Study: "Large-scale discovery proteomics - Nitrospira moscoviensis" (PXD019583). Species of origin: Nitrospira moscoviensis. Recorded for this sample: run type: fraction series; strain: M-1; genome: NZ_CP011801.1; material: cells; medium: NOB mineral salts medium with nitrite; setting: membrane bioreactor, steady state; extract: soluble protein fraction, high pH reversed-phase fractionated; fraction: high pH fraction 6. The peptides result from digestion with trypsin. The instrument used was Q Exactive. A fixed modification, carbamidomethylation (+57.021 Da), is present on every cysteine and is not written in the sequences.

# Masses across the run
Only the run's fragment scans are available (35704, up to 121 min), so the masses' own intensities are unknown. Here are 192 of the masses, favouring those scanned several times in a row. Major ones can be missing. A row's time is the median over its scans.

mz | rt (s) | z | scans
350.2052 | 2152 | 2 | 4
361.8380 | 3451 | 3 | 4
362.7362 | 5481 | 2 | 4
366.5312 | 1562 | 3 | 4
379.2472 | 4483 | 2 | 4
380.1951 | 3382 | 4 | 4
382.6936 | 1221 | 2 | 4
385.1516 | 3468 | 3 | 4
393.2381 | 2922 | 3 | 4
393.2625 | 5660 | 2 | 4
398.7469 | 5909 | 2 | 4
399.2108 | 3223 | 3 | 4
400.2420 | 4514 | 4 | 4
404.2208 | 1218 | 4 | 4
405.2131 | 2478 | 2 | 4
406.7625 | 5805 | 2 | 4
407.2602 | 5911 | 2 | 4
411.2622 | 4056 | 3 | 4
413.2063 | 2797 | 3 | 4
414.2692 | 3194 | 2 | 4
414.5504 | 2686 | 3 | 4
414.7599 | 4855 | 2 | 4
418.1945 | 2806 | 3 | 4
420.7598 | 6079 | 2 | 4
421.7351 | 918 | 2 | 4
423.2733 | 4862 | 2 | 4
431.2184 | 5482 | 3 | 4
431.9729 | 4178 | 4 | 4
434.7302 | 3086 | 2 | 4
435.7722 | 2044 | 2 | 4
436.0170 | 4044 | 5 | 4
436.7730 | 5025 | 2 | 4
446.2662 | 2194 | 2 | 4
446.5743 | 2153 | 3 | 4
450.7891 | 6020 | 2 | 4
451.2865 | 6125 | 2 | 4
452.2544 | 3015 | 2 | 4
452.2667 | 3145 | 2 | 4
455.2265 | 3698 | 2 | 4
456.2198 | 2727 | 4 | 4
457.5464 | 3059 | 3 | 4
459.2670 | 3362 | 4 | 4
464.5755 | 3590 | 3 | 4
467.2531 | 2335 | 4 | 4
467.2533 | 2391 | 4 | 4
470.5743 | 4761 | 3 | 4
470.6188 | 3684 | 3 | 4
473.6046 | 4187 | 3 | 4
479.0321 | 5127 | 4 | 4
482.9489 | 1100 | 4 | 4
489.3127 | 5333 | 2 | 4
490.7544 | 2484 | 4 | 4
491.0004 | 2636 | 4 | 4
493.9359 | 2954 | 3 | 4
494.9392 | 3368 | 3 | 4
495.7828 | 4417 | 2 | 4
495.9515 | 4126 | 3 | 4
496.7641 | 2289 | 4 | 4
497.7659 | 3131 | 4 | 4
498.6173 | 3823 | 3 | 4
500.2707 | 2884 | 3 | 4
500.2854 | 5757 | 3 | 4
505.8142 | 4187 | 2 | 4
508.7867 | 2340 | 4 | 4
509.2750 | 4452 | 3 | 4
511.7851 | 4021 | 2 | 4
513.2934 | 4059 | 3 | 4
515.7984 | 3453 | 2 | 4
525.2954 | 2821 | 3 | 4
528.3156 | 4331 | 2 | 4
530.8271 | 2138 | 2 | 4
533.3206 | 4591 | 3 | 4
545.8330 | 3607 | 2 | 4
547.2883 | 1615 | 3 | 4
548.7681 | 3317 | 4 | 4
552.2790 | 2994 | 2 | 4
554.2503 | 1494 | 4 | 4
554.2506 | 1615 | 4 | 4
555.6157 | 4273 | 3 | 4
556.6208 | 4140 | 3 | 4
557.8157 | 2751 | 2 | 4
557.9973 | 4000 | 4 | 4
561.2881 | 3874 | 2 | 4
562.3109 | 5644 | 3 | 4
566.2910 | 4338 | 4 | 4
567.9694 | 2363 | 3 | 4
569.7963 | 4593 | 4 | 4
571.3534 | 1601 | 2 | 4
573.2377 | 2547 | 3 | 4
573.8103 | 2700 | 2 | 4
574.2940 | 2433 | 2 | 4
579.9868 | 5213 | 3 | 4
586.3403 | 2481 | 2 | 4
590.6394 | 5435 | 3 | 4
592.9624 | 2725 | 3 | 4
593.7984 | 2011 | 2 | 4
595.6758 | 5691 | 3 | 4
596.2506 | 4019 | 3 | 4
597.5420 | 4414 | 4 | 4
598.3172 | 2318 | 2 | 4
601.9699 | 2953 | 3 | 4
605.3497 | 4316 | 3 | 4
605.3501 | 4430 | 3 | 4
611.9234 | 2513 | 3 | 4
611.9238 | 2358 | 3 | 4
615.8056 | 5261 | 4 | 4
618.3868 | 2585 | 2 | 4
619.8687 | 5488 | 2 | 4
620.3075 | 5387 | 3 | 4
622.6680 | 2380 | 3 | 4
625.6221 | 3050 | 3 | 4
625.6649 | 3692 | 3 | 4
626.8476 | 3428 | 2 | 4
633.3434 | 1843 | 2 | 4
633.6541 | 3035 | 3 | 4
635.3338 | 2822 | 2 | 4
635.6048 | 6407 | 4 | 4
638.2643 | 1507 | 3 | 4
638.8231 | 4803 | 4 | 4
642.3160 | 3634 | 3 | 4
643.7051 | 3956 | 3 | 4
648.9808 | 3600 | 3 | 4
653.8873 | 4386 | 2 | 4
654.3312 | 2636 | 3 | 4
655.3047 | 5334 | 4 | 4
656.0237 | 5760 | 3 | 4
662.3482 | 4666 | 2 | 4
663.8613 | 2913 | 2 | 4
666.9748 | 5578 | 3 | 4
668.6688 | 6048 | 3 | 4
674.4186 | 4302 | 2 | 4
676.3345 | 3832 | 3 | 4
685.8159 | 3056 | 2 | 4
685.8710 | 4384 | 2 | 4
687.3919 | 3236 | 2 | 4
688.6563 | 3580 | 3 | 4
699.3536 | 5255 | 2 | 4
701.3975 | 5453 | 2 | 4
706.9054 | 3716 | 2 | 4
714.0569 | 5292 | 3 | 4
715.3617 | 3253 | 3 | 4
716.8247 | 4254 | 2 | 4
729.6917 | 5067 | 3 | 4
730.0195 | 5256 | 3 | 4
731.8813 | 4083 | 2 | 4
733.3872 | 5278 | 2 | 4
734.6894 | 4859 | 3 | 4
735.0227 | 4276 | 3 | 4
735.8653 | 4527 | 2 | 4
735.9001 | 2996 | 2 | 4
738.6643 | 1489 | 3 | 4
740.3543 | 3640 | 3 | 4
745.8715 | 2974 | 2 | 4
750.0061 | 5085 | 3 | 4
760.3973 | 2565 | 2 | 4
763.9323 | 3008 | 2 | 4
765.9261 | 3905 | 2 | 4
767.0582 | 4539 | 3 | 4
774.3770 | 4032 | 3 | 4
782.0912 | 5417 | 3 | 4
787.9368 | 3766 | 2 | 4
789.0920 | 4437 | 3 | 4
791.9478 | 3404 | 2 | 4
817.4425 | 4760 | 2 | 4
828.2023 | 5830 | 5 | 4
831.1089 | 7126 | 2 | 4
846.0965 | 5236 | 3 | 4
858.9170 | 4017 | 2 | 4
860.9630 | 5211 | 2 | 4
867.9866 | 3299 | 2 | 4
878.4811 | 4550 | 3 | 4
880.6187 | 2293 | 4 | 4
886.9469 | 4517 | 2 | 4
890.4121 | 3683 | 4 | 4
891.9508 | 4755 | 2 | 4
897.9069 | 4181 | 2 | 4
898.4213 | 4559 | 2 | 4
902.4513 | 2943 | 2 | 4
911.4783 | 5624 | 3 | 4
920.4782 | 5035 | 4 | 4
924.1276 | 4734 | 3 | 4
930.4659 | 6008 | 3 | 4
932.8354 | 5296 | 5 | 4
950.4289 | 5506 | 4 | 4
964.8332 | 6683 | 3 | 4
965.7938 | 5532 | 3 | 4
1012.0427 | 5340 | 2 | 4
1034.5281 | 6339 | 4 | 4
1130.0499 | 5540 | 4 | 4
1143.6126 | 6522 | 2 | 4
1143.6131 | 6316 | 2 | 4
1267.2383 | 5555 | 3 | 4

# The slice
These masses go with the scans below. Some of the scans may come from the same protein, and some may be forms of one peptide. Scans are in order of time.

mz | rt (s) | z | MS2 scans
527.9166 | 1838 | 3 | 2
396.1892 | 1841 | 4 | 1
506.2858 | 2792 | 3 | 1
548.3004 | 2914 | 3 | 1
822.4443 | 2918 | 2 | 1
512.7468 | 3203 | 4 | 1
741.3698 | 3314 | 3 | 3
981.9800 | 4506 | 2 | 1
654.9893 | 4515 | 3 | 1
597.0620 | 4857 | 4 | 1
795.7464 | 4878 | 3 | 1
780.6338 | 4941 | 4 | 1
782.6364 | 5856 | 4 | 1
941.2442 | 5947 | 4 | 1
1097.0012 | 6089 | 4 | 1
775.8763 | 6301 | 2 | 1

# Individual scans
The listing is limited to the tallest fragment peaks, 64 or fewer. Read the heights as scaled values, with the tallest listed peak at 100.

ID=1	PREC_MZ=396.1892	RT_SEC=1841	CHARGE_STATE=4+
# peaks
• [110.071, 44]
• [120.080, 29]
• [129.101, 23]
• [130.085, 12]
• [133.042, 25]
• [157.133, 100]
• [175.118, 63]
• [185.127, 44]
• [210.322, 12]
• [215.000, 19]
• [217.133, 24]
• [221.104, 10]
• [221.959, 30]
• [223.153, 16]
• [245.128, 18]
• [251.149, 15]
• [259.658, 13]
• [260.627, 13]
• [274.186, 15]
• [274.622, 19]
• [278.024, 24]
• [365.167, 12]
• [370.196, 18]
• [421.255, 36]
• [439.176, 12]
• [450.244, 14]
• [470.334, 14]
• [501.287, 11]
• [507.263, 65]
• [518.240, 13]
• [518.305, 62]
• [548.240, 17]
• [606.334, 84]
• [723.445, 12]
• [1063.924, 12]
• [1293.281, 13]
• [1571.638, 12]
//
Suggested sequence: HLHCPTCGTPFVR
Confidence: secure, 99%
Protein: PilZ domain-containing protein (NITMOv2_0417, A0A0K2G7C0)
Interpreted peaks: y1+ = 175.12 | y2+ = 274.19 | y3+ = 421.26 | y4+ = 518.31 | y4++ = 259.66 | b2+ = 251.15 | b4+ = 548.24 | b4++ = 274.62 | b3-H2O+ = 370.20 | a2+ = 223.15 | H immonium = 110.07 | F immonium = 120.08 | C(cam) immonium = 133.04

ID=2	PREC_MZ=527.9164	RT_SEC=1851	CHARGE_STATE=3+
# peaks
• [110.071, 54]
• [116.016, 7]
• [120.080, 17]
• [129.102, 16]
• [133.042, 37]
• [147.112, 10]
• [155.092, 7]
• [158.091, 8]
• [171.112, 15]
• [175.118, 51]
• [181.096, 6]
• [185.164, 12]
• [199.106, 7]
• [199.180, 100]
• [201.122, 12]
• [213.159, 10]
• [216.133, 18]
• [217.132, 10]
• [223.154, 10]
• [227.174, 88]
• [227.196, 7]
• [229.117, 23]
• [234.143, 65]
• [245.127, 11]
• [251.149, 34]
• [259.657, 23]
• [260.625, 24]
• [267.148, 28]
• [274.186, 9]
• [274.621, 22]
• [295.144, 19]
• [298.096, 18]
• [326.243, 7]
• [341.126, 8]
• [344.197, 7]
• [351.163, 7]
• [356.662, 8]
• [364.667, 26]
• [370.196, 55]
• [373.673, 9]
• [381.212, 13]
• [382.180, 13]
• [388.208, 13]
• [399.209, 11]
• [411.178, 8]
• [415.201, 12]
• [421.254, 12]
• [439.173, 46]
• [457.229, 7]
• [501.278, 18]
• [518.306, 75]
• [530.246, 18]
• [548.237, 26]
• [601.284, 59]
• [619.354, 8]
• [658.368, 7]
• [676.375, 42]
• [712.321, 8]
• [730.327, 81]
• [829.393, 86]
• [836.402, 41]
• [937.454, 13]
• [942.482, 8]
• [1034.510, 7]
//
The same neutral mass as scan 1, at another charge and at about the same time. Recurring here: that scan's b2+, b4+, b4++, y1+, y2+, y3+, y4+ and y4++.
Suggested sequence: HLHCPTCGTPFVR
Confidence: secure, 99%
Protein: PilZ domain-containing protein (NITMOv2_0417, A0A0K2G7C0)
Interpreted peaks: y1+ = 175.12 | y2+ = 274.19 | y3+ = 421.25 | y4+ = 518.31 | y4++ = 259.66 | y5+ = 619.35 | y6+ = 676.38 | y7+ = 836.40 | y8+ = 937.45 | y9+ = 1034.51 | b2+ = 251.15 | b3+ = 388.21 | b4+ = 548.24 | b4++ = 274.62 | b6++ = 373.67 | y1-NH3+ = 158.09 | y4-NH3+ = 501.28 | y6-H2O+ = 658.37 | b3-H2O+ = 370.20 | b6-H2O++ = 364.67 | a2+ = 223.15 | int(PFV) = 344.20 | int(LHC) = 411.18 | H immonium = 110.07 | F immonium = 120.08 | C(cam) immonium = 133.04

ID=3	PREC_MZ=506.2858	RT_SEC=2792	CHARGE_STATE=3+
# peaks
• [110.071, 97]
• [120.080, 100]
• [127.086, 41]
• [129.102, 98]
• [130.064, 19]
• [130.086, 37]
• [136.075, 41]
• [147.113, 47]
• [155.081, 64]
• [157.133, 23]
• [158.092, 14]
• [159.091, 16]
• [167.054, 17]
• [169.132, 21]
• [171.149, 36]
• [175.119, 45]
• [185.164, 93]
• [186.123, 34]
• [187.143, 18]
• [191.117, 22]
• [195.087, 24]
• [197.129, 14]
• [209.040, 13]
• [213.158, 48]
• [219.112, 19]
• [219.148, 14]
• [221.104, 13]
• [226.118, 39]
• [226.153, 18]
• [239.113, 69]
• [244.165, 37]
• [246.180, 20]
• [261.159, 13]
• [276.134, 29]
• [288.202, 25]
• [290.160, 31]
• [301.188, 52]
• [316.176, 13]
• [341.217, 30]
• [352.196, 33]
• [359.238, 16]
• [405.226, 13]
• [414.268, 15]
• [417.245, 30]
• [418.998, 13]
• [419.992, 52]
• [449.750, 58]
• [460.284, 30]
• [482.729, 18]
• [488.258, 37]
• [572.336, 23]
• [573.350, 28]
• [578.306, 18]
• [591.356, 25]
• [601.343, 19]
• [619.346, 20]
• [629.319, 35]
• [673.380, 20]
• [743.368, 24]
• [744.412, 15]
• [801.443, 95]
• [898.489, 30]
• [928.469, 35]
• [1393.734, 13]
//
Suggested sequence: HTIPGIPGATGTIGPK
Confidence: secure, 99%
Protein: Putative dihem cytochrome c (NITMOv2_3642, A0A0K2GGR8)
Interpreted peaks: y1+ = 147.11 | y2+ = 244.17 | y3+ = 301.19 | y4+ = 414.27 | y6+ = 572.34 | y7+ = 673.38 | y8+ = 744.41 | y9+ = 801.44 | y10+ = 898.49 | y10++ = 449.75 | b2+ = 239.11 | b3+ = 352.20 | b6+ = 619.35 | y1-H2O+ = 129.10 | y1-NH3+ = 130.09 | y2-H2O+ = 226.15 | b2-H2O+ = 221.10 | b5-H2O+ = 488.26 | b6-H2O+ = 601.34 | a6+ = 591.36 | int(PGA) = 226.12 | H immonium = 110.07

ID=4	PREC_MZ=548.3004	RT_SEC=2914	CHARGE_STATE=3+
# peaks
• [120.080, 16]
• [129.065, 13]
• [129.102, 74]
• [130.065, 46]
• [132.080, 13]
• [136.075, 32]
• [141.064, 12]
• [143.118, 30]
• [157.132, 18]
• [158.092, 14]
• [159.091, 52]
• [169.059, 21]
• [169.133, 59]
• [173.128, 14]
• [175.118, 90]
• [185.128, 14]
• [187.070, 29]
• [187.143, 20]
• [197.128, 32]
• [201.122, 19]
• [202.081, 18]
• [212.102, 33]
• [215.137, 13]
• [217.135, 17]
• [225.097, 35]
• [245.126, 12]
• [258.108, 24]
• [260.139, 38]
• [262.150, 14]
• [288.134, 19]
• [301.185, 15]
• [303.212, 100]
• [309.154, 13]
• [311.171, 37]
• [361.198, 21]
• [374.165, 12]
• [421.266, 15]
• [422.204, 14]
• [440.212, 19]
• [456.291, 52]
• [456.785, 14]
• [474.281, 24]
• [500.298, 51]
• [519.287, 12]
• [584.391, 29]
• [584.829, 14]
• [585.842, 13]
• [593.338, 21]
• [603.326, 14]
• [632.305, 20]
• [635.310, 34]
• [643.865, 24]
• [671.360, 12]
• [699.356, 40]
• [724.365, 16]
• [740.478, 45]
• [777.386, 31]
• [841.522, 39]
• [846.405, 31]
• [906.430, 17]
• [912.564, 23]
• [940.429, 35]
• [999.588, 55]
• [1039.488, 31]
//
Suggested sequence: EGAVTWSATGVKPALR
Confidence: secure, 99%
Protein: Uncharacterized protein (NITMOv2_4502, A0A0K2GIW1)
Interpreted peaks: y1+ = 175.12 | y4+ = 456.29 | y5+ = 584.39 | y7+ = 740.48 | y8+ = 841.52 | y8++ = 421.27 | y9+ = 912.56 | y9++ = 456.79 | y10+ = 999.59 | y10++ = 500.30 | y11++ = 593.34 | y12++ = 643.87 | b2+ = 187.07 | b3+ = 258.11 | y1-NH3+ = 158.09 | y11-NH3++ = 584.83 | b2-H2O+ = 169.06 | b5-H2O+ = 440.21 | W immonium = 159.09

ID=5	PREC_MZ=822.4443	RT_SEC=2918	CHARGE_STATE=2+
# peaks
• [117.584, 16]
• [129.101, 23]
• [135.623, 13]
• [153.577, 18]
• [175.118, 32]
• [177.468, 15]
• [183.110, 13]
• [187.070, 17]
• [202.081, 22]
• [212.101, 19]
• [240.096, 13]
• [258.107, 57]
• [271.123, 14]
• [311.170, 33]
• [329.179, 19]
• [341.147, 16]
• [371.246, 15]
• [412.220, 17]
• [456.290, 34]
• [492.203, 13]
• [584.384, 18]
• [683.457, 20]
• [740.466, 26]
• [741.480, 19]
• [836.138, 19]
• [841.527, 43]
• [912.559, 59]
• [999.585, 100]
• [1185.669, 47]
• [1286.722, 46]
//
Suggested sequence: EGAVTWSATGVKPALR as its M+1 isotope
Confidence: secure, 99%
Protein: Uncharacterized protein (NITMOv2_4502, A0A0K2GIW1)
Interpreted peaks: y1+ = 175.12 | y4+ = 456.29 | y5+ = 584.38 | y6+ = 683.46 | y7+ = 740.47 | y8+ = 841.53 | y9+ = 912.56 | y10+ = 999.59 | y11+ = 1185.67 | y12+ = 1286.72 | b2+ = 187.07 | b3+ = 258.11 | b3-H2O+ = 240.10 | int(GAVT) = 329.18

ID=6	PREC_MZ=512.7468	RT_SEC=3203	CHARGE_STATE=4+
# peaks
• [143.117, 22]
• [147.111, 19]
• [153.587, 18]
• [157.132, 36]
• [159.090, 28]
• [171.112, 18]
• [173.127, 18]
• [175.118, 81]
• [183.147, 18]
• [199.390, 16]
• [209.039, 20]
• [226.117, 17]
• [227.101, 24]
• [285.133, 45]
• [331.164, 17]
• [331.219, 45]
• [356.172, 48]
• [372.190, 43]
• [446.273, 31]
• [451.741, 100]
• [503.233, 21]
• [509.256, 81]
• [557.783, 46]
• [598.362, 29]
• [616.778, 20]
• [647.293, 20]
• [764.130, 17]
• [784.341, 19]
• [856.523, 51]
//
Suggested sequence: FHAFWTGSPN(deam)GTQAVDRR
Confidence: favoured, 70%
Protein: PilZ domain-containing protein (NITMOv2_0417, A0A0K2G7C0), if the peptide is right
Interpreted peaks: y1+ = 175.12 | y2+ = 331.22 | y8++ = 451.74 | y9++ = 509.26 | y10++ = 557.78 | y10+++ = 372.19 | b2+ = 285.13 | b3+ = 356.17 | b4+ = 503.23 | int(AV-CO) = 143.12 | int(AV) = 171.11 | W immonium = 159.09

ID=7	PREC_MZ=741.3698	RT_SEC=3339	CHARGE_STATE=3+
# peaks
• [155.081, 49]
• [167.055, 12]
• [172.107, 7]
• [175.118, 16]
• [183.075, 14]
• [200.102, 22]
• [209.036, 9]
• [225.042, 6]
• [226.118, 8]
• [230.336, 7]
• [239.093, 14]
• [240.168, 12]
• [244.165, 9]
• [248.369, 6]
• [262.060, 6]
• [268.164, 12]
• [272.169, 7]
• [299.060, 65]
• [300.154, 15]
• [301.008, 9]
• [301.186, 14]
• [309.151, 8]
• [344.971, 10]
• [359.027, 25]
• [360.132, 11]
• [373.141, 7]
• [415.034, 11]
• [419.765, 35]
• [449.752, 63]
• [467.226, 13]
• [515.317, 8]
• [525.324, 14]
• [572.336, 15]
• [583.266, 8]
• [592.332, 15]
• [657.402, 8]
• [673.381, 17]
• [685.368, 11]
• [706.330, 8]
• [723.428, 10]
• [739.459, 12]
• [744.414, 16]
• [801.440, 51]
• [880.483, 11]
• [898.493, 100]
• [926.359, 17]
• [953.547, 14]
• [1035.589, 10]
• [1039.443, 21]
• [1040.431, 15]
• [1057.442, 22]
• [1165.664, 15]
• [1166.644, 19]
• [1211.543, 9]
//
Compared with scan 3, this peptide measures about 705.25 Da heavier. Recurring here: scan 3's y2+, y3+, y6+, y7+, y8+, y9+, y10+ and y10++. Moved by the same mass: that scan's b3+ to 1057.44 (b9+ here).
Suggested sequence: AQCVSCHTIPGIPGATGTIGPK
Confidence: secure, 99%
Protein: Putative dihem cytochrome c (NITMOv2_3642, A0A0K2GGR8)
Interpreted peaks: y2+ = 244.17 | y3+ = 301.19 | y5+ = 515.32 | y6+ = 572.34 | y7+ = 673.38 | y8+ = 744.41 | y9+ = 801.44 | y10+ = 898.49 | y10++ = 449.75 | y13+ = 1165.66 | b2+ = 200.10 | b3+ = 360.13 | b9+ = 1057.44 | b11+ = 1211.54 | y10-H2O+ = 880.48 | b2-NH3+ = 183.08 | b8-H2O+ = 926.36 | b9-H2O+ = 1039.44 | b9-NH3+ = 1040.43 | a2+ = 172.11 | int(PG) = 155.08 | int(PGA) = 226.12 | int(IPG) = 268.16

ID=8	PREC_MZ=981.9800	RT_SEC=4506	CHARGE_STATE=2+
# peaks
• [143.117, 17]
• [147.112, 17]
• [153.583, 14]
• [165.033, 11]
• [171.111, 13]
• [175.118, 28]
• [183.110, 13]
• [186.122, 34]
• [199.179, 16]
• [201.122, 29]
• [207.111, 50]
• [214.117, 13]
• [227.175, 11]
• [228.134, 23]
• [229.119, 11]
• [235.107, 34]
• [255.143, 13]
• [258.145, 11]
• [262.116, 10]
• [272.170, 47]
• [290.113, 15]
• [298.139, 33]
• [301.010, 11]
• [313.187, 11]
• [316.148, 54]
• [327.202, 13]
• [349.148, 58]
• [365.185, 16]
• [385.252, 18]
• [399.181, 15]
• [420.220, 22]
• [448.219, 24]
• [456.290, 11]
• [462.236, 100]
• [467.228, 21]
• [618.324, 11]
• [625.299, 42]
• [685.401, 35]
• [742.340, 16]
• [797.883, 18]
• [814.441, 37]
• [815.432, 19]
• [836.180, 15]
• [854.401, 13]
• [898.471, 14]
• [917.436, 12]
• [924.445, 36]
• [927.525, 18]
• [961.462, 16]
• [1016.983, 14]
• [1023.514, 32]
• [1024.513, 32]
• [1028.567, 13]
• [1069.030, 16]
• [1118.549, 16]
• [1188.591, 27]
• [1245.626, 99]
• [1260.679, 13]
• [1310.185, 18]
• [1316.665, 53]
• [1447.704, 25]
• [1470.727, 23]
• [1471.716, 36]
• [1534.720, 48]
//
Suggested sequence: VTDISMAGCTLEGATALPR
Confidence: secure, 99%
Protein: PilZ domain-containing protein (NITMOv2_0417, A0A0K2G7C0)
Interpreted peaks: y1+ = 175.12 | y2+ = 272.17 | y3+ = 385.25 | y4+ = 456.29 | y7+ = 685.40 | y8+ = 814.44 | y9+ = 927.53 | y10+ = 1028.57 | y11+ = 1188.59 | y12+ = 1245.63 | y13+ = 1316.67 | y14+ = 1447.70 | y15+ = 1534.72 | b2+ = 201.12 | b3+ = 316.15 | y2-NH3+ = 255.14 | b2-H2O+ = 183.11 | b3-H2O+ = 298.14 | int(SMA) = 290.11

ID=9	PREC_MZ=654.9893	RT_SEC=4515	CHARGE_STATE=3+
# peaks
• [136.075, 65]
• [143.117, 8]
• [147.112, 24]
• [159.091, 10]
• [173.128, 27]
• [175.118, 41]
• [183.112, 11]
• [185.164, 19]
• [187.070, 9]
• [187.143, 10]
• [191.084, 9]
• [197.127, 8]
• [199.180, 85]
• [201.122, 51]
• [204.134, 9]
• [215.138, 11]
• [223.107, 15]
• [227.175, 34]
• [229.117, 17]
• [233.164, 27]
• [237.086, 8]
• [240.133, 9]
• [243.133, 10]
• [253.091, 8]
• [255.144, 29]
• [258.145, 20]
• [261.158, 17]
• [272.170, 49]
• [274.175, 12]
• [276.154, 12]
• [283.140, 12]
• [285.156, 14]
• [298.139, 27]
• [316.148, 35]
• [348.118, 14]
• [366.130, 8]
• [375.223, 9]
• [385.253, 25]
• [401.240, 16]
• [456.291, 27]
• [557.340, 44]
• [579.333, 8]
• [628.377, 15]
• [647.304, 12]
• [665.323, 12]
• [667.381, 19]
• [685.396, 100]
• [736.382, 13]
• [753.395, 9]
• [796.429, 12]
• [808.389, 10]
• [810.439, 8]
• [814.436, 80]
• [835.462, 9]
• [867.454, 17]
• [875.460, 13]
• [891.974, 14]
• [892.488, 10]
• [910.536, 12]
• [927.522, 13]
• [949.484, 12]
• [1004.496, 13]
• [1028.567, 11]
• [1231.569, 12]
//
The same neutral mass as scan 8, in a different charge state and at about the same time. The peaks in common include scan 8's y1+, y2+, y3+, y4+, y7+, y8+, y9+ and y10+.
Suggested sequence: VTDISMAGCTLEGATALPR
Confidence: secure, 99%
Protein: PilZ domain-containing protein (NITMOv2_0417, A0A0K2G7C0)
Interpreted peaks: y1+ = 175.12 | y2+ = 272.17 | y3+ = 385.25 | y4+ = 456.29 | y5+ = 557.34 | y6+ = 628.38 | y7+ = 685.40 | y8+ = 814.44 | y9+ = 927.52 | y10+ = 1028.57 | b2+ = 201.12 | b3+ = 316.15 | b6+ = 647.30 | y2-NH3+ = 255.14 | y7-H2O+ = 667.38 | y8-H2O+ = 796.43 | b2-H2O+ = 183.11 | b3-H2O+ = 298.14 | a2+ = 173.13 | int(EG) = 187.07 | int(TL-CO) = 187.14 | int(TL-H2O) = 197.13 | int(TL) = 215.14 | int(DI) = 229.12 | int(LE) = 243.13

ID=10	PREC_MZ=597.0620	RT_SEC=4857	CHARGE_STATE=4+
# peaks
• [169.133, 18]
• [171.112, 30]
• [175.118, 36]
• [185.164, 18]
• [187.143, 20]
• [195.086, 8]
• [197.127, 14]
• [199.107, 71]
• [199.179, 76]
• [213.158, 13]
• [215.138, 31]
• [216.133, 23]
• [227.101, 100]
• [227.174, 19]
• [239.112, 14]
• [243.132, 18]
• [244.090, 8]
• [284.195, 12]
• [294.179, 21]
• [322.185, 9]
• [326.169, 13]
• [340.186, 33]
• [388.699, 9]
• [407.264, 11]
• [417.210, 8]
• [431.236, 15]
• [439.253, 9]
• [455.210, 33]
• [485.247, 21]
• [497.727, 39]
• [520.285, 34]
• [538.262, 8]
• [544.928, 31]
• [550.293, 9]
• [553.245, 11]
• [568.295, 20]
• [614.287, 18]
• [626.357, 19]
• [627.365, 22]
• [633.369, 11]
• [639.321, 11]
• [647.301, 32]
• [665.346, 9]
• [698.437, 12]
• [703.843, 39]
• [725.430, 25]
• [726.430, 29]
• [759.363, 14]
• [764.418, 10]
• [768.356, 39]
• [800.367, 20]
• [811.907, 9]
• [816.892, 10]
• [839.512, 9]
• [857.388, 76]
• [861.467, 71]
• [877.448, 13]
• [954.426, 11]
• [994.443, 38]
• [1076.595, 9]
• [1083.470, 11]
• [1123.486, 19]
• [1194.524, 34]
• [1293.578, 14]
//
Suggested sequence: ILGLETHTEWESKPVEEIFK
Confidence: probable, 90%
Protein: Uncharacterized protein (NITMOv2_4502, A0A0K2GIW1)
Interpreted peaks: y2+ = 294.18 | y3+ = 407.26 | y5+ = 665.35 | y7+ = 861.47 | y7++ = 431.24 | y9+ = 1076.60 | b2+ = 227.17 | b3+ = 284.20 | b6+ = 627.37 | b7+ = 764.42 | a2+ = 199.18
Looks chimeric with: GVPEIVAEHGWEYFR [z=3] - y1+ = 175.12 | y2+ = 322.19 | y3+ = 485.25 | y4+ = 614.29 | y5+ = 800.37 | y6+ = 857.39 | y7+ = 994.44 | y8+ = 1123.49 | y9+ = 1194.52

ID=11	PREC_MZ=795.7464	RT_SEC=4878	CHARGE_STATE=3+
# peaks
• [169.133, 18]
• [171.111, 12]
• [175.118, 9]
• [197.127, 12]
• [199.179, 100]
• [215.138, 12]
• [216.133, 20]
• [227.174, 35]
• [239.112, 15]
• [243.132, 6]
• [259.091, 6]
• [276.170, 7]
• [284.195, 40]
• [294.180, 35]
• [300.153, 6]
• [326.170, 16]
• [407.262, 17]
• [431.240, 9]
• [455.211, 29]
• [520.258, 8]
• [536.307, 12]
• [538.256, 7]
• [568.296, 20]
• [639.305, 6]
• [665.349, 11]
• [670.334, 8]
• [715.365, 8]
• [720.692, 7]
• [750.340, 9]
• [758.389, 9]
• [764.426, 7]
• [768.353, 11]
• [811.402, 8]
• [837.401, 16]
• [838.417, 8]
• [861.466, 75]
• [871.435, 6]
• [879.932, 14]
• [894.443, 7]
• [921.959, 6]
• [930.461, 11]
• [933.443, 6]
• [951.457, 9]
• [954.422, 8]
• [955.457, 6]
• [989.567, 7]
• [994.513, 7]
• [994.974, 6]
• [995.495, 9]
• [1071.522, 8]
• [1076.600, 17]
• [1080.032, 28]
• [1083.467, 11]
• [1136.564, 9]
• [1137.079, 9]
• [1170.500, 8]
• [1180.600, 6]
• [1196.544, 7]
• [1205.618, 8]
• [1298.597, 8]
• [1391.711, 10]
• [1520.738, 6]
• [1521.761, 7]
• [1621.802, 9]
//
The same neutral mass as scan 10, in a different charge state and at about the same time. The peaks in common include that scan's b3+, b7+, y2+, y3+, y5+, y7+, y7++ and y9+.
Suggested sequence: ILGLETHTEWESKPVEEIFK
Confidence: secure, 99%
Protein: Uncharacterized protein (NITMOv2_4502, A0A0K2GIW1)
Interpreted peaks: y2+ = 294.18 | y3+ = 407.26 | y4+ = 536.31 | y5+ = 665.35 | y7+ = 861.47 | y7++ = 431.24 | y8+ = 989.57 | y9+ = 1076.60 | y10+ = 1205.62 | y11+ = 1391.71 | y12+ = 1520.74 | y14++ = 879.93 | y15++ = 930.46 | y16++ = 994.97 | y18++ = 1080.03 | y19++ = 1136.56 | b2+ = 227.17 | b3+ = 284.20 | b7+ = 764.43 | b9+ = 994.51 | b10+ = 1180.60 | b14+ = 1621.80 | b14++ = 811.40 | y2-H2O+ = 276.17 | y14-NH3++ = 871.44 | y15-NH3++ = 921.96 | y18-NH3++ = 1071.52 | a2+ = 199.18 | int(PV-CO) = 169.13 | int(LG) = 171.11 | int(PV) = 197.13 | int(LE-CO) = 215.14 | int(SK) = 216.13 | int(TH) = 239.11 | int(LE) = 243.13 | int(EE) = 259.09 | int(GLE) = 300.15 | int(PVE) = 326.17 | int(PVEE) = 455.21 | int(PVEEI) = 568.30 | int(PVEEIF) = 715.37

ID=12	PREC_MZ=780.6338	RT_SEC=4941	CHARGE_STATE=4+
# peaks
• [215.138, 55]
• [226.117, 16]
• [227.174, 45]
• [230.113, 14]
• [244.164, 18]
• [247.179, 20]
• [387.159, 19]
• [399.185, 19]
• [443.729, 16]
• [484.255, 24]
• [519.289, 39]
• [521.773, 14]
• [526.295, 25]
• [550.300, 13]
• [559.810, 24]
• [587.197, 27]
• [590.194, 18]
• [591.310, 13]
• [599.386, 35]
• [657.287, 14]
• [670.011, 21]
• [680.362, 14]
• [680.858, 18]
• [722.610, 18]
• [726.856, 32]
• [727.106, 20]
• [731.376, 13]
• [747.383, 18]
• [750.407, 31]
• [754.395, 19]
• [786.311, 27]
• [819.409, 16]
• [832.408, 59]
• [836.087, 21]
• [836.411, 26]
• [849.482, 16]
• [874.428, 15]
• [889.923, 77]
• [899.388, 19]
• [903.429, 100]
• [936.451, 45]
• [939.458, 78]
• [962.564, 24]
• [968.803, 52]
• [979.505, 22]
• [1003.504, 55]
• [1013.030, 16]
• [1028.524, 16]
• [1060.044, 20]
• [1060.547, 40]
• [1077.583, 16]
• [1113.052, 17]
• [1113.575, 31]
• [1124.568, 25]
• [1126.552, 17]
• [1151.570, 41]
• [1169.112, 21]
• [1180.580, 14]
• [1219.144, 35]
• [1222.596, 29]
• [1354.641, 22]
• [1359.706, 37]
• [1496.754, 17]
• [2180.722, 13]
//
Suggested sequence: ITPVSDEEEIKVDTAMICSLRPDSTGVR as its M+1 isotope
Confidence: secure, 99%
Protein: PilZ domain-containing protein (NITMOv2_0417, A0A0K2G7C0)
Interpreted peaks: y5+ = 519.29 | y7+ = 731.38 | y12++ = 680.86 | y15++ = 832.41 | y16++ = 889.92 | y17++ = 939.46 | y18++ = 1003.50 | y19++ = 1060.04 | y20++ = 1124.57 | y22+++ = 836.09 | y23+++ = 874.43 | y24++ = 1354.64 | y24+++ = 903.43 | y26+++ = 968.80 | y26++++ = 726.86 | b2+ = 215.14 | b17++ = 936.45 | y21-NH3++ = 1180.58 | int(PVSD) = 399.19 | y26++++ iso1 = 727.11 | y19++ iso1 = 1060.55

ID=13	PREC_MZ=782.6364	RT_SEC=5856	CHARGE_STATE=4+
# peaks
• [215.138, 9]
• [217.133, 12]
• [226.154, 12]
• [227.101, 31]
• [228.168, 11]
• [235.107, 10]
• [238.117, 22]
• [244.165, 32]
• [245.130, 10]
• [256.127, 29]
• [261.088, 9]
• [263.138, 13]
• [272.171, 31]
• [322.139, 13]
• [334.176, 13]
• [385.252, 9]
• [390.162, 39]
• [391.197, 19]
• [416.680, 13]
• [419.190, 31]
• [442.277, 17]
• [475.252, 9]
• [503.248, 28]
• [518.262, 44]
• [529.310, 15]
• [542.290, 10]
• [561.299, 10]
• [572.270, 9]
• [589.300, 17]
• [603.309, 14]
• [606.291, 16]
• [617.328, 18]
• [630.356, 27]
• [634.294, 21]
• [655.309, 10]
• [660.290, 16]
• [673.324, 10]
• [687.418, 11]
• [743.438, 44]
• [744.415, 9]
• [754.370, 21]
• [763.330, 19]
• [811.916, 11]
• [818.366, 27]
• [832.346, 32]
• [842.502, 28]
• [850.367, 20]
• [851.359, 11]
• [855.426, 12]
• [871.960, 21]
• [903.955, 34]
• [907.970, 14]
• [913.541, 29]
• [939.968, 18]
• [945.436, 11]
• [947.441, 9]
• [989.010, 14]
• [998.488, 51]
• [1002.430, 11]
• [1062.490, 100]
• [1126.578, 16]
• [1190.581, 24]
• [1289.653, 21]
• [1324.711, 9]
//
Suggested sequence: STPEYIMESIVAPSAYVVKPFPDNTM(ox)PK
Confidence: probable, 90%
Protein: Putative dihem cytochrome c (NITMOv2_3642, A0A0K2GGR8)
Interpreted peaks: y2+ = 244.17 | y3+ = 391.20 | y5+ = 606.29 | y7+ = 818.37 | y9+ = 1062.49 | y10+ = 1190.58 | y11+ = 1289.65 | y14++ = 811.92 | y15++ = 855.43 | y16++ = 903.96 | y18++ = 989.01 | y2-H2O+ = 226.15 | y4-NH3++ = 238.12 | y5-CH4SO+ = 542.29 | y7-CH4SO+ = 754.37 | y9-CH4SO+ = 998.49 | y10-CH4SO+ = 1126.58 | y16-CH4SO++ = 871.96 | b6-H2O+ = 673.32 | int(APS) = 256.13 | int(SAY) = 322.14 | int(AYV) = 334.18 | int(PEY) = 390.16 | int(PSAY) = 419.19 | int(PEYI) = 503.25 | int(PSAYV) = 518.26 | int(PSAYVV) = 617.33 | int(PEYIME) = 763.33

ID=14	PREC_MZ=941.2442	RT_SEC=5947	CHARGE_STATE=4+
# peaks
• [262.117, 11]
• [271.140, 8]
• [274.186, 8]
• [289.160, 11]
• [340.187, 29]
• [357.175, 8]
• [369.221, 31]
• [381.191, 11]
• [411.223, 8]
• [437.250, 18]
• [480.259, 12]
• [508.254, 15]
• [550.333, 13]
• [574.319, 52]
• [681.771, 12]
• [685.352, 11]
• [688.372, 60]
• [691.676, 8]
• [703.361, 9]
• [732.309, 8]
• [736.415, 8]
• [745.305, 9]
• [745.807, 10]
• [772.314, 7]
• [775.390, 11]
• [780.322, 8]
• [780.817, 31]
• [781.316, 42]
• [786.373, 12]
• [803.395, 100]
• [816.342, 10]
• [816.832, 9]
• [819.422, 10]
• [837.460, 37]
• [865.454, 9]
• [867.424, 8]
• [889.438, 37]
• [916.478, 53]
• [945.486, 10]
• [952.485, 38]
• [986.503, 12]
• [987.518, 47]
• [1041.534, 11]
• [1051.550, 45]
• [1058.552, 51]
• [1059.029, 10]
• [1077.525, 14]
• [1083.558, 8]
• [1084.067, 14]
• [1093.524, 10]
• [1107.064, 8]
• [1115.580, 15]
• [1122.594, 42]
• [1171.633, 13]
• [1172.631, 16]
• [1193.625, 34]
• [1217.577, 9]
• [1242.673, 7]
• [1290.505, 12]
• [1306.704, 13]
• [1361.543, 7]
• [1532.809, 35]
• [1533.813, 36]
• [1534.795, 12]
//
Suggested sequence: GTNDKESPM(ox)PAIHKPPISLSLPELAAVDTWLYVR
Confidence: probable, 90%
Protein: Putative dihem cytochrome c (NITMOv2_3642, A0A0K2GGR8)
Interpreted peaks: y2+ = 274.19 | y3+ = 437.25 | y4+ = 550.33 | y5+ = 736.42 | y6+ = 837.46 | y7+ = 952.49 | y8+ = 1051.55 | y9+ = 1122.59 | y10+ = 1193.63 | y11+ = 1306.70 | y13+ = 1532.81 | b7+ = 732.31 | b14+++ = 508.25 | b20++ = 1059.03 | b21++ = 1115.58 | b23+++ = 819.42 | b21-NH3++ = 1107.06 | int(LPE) = 340.19 | int(AAVD) = 357.18 | int(PELA) = 411.22 | y13+ iso1 = 1533.81

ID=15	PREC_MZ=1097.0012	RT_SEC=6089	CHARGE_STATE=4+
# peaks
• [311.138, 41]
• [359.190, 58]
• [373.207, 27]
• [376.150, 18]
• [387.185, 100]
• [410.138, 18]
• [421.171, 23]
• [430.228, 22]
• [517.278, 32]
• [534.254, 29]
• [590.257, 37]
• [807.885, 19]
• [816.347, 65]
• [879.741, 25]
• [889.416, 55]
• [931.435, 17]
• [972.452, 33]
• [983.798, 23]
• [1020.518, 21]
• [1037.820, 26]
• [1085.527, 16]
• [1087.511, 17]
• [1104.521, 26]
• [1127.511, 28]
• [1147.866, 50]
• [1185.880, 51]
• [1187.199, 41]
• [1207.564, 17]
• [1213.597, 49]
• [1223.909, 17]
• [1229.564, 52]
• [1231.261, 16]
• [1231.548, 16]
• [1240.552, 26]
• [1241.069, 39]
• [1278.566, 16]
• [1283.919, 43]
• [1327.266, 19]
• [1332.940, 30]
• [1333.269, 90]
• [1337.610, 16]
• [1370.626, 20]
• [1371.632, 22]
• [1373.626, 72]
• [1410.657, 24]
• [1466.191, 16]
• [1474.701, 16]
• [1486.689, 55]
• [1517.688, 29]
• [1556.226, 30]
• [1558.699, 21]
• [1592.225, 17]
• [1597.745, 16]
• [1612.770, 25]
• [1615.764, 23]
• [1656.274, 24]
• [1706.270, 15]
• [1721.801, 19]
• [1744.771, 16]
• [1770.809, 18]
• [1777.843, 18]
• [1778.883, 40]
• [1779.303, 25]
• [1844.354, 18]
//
Suggested sequence: DSAIFYMDESLYQLARPEPYTDYQLCGALRPECGPEK as its M+2 isotope
Confidence: secure, 99%
Protein: Uncharacterized protein (NITMOv2_4502, A0A0K2GIW1)
Interpreted peaks: y3+ = 373.21 | y4+ = 430.23 | y5+ = 590.26 | y7+ = 816.35 | y8+ = 972.45 | y9+ = 1085.53 | y11+ = 1213.60 | y12+ = 1373.63 | y13+ = 1486.69 | y14++ = 807.89 | y15+ = 1777.84 | y15++ = 889.42 | y19++ = 1127.51 | y21++ = 1240.55 | y24++ = 1410.66 | y25++ = 1474.70 | y26++ = 1556.23 | y26+++ = 1037.82 | y27++ = 1612.77 | y28++ = 1656.27 | y28+++ = 1104.52 | y30+++ = 1185.88 | y31+++ = 1229.56 | y32+++ = 1283.92 | y33+++ = 1332.94 | y34+++ = 1370.63 | b4+ = 387.19 | b5+ = 534.25 | b29++ = 1706.27 | b34+++ = 1337.61 | y14-NH3+ = 1597.75 | y21-H2O++ = 1231.55 | y25-NH3++ = 1466.19 | a4+ = 359.19 | int(FY) = 311.14 | int(YMD) = 410.14 | y33+++ iso1 = 1333.27

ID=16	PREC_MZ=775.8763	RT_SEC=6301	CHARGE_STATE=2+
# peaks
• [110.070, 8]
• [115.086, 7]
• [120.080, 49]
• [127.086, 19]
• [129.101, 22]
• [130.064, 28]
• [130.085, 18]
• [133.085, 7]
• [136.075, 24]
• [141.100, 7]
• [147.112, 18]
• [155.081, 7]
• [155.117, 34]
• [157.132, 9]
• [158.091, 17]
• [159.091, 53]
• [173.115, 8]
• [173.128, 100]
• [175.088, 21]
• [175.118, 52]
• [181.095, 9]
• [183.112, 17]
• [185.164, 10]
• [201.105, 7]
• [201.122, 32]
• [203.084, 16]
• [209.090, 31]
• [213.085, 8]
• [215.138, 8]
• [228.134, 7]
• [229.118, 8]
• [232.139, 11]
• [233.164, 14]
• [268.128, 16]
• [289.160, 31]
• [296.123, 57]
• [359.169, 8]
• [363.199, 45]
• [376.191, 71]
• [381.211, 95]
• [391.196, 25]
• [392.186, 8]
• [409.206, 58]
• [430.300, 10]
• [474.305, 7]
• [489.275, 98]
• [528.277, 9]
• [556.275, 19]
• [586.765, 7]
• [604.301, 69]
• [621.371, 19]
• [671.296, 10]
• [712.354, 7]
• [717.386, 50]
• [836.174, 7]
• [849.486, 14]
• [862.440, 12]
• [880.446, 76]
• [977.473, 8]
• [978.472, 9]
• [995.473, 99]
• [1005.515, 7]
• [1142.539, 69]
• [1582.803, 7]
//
Suggested sequence: (pyro)-QPSLFDYLDLSGGR
Confidence: secure, 99%
Protein: Uncharacterized protein (NITMOv2_4502, A0A0K2GIW1)
Interpreted peaks: y1+ = 175.12 | y2+ = 232.14 | y3+ = 289.16 | y4+ = 376.19 | y5+ = 489.28 | y6+ = 604.30 | y7+ = 717.39 | y8+ = 880.45 | y9+ = 995.47 | y10+ = 1142.54 | b2+ = 209.09 | b3+ = 296.12 | b4+ = 409.21 | b5+ = 556.28 | b6+ = 671.30 | y1-NH3+ = 158.09 | y4-NH3+ = 359.17 | y8-H2O+ = 862.44 | b4-H2O+ = 391.20 | a2+ = 181.10 | a3+ = 268.13 | a4+ = 381.21 | a5+ = 528.28 | int(SL-CO) = 173.13 | int(SL-H2O) = 183.11 | int(SL) = 201.12 | int(LD) = 229.12 | F immonium = 120.08 | Y immonium = 136.08

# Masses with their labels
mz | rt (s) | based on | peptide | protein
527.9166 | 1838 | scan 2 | HLHCPTCGTPFVR | PilZ domain-containing protein (A0A0K2G7C0)
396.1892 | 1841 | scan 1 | HLHCPTCGTPFVR | PilZ domain-containing protein (A0A0K2G7C0)
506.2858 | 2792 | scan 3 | HTIPGIPGATGTIGPK | Putative dihem cytochrome c (A0A0K2GGR8)
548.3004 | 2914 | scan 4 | EGAVTWSATGVKPALR | Uncharacterized protein (A0A0K2GIW1)
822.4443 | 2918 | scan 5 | EGAVTWSATGVKPALR as its M+1 isotope | Uncharacterized protein (A0A0K2GIW1)
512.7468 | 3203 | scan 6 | FHAFWTGSPN(deam)GTQAVDRR (uncertain) | PilZ domain-containing protein (A0A0K2G7C0), if the peptide is right
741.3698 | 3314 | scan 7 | AQCVSCHTIPGIPGATGTIGPK | Putative dihem cytochrome c (A0A0K2GGR8)
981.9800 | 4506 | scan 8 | VTDISMAGCTLEGATALPR | PilZ domain-containing protein (A0A0K2G7C0)
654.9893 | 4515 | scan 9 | VTDISMAGCTLEGATALPR | PilZ domain-containing protein (A0A0K2G7C0)
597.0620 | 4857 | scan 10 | ILGLETHTEWESKPVEEIFK | Uncharacterized protein (A0A0K2GIW1)
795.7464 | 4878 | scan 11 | ILGLETHTEWESKPVEEIFK | Uncharacterized protein (A0A0K2GIW1)
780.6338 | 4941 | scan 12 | ITPVSDEEEIKVDTAMICSLRPDSTGVR as its M+1 isotope | PilZ domain-containing protein (A0A0K2G7C0)
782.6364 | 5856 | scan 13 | STPEYIMESIVAPSAYVVKPFPDNTM(ox)PK | Putative dihem cytochrome c (A0A0K2GGR8)
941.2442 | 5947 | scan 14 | GTNDKESPM(ox)PAIHKPPISLSLPELAAVDTWLYVR | Putative dihem cytochrome c (A0A0K2GGR8)
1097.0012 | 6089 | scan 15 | DSAIFYMDESLYQLARPEPYTDYQLCGALRPECGPEK as its M+2 isotope | Uncharacterized protein (A0A0K2GIW1)
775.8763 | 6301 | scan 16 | (pyro)-QPSLFDYLDLSGGR | Uncharacterized protein (A0A0K2GIW1)

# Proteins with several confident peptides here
- Scans 1, 2, 8, 9 and 12: 3 peptides of PilZ domain-containing protein (NITMOv2_0417, A0A0K2G7C0). These scans cover residues 3-15, 86-104 and 112-139 of its 170 residues. Scan 6 may belong here too.
- Scans 3, 7, 13 and 14: 4 peptides of Putative dihem cytochrome c (NITMOv2_3642, A0A0K2GGR8). These scans cover residues 249-282, 336-357 and 379-406 of its 437 residues.
- Scans 4, 5, 10, 11, 15 and 16: 4 peptides of Uncharacterized protein (NITMOv2_4502, A0A0K2GIW1). These scans cover residues 80-95, 127-177 and 311-330 of its 342 residues.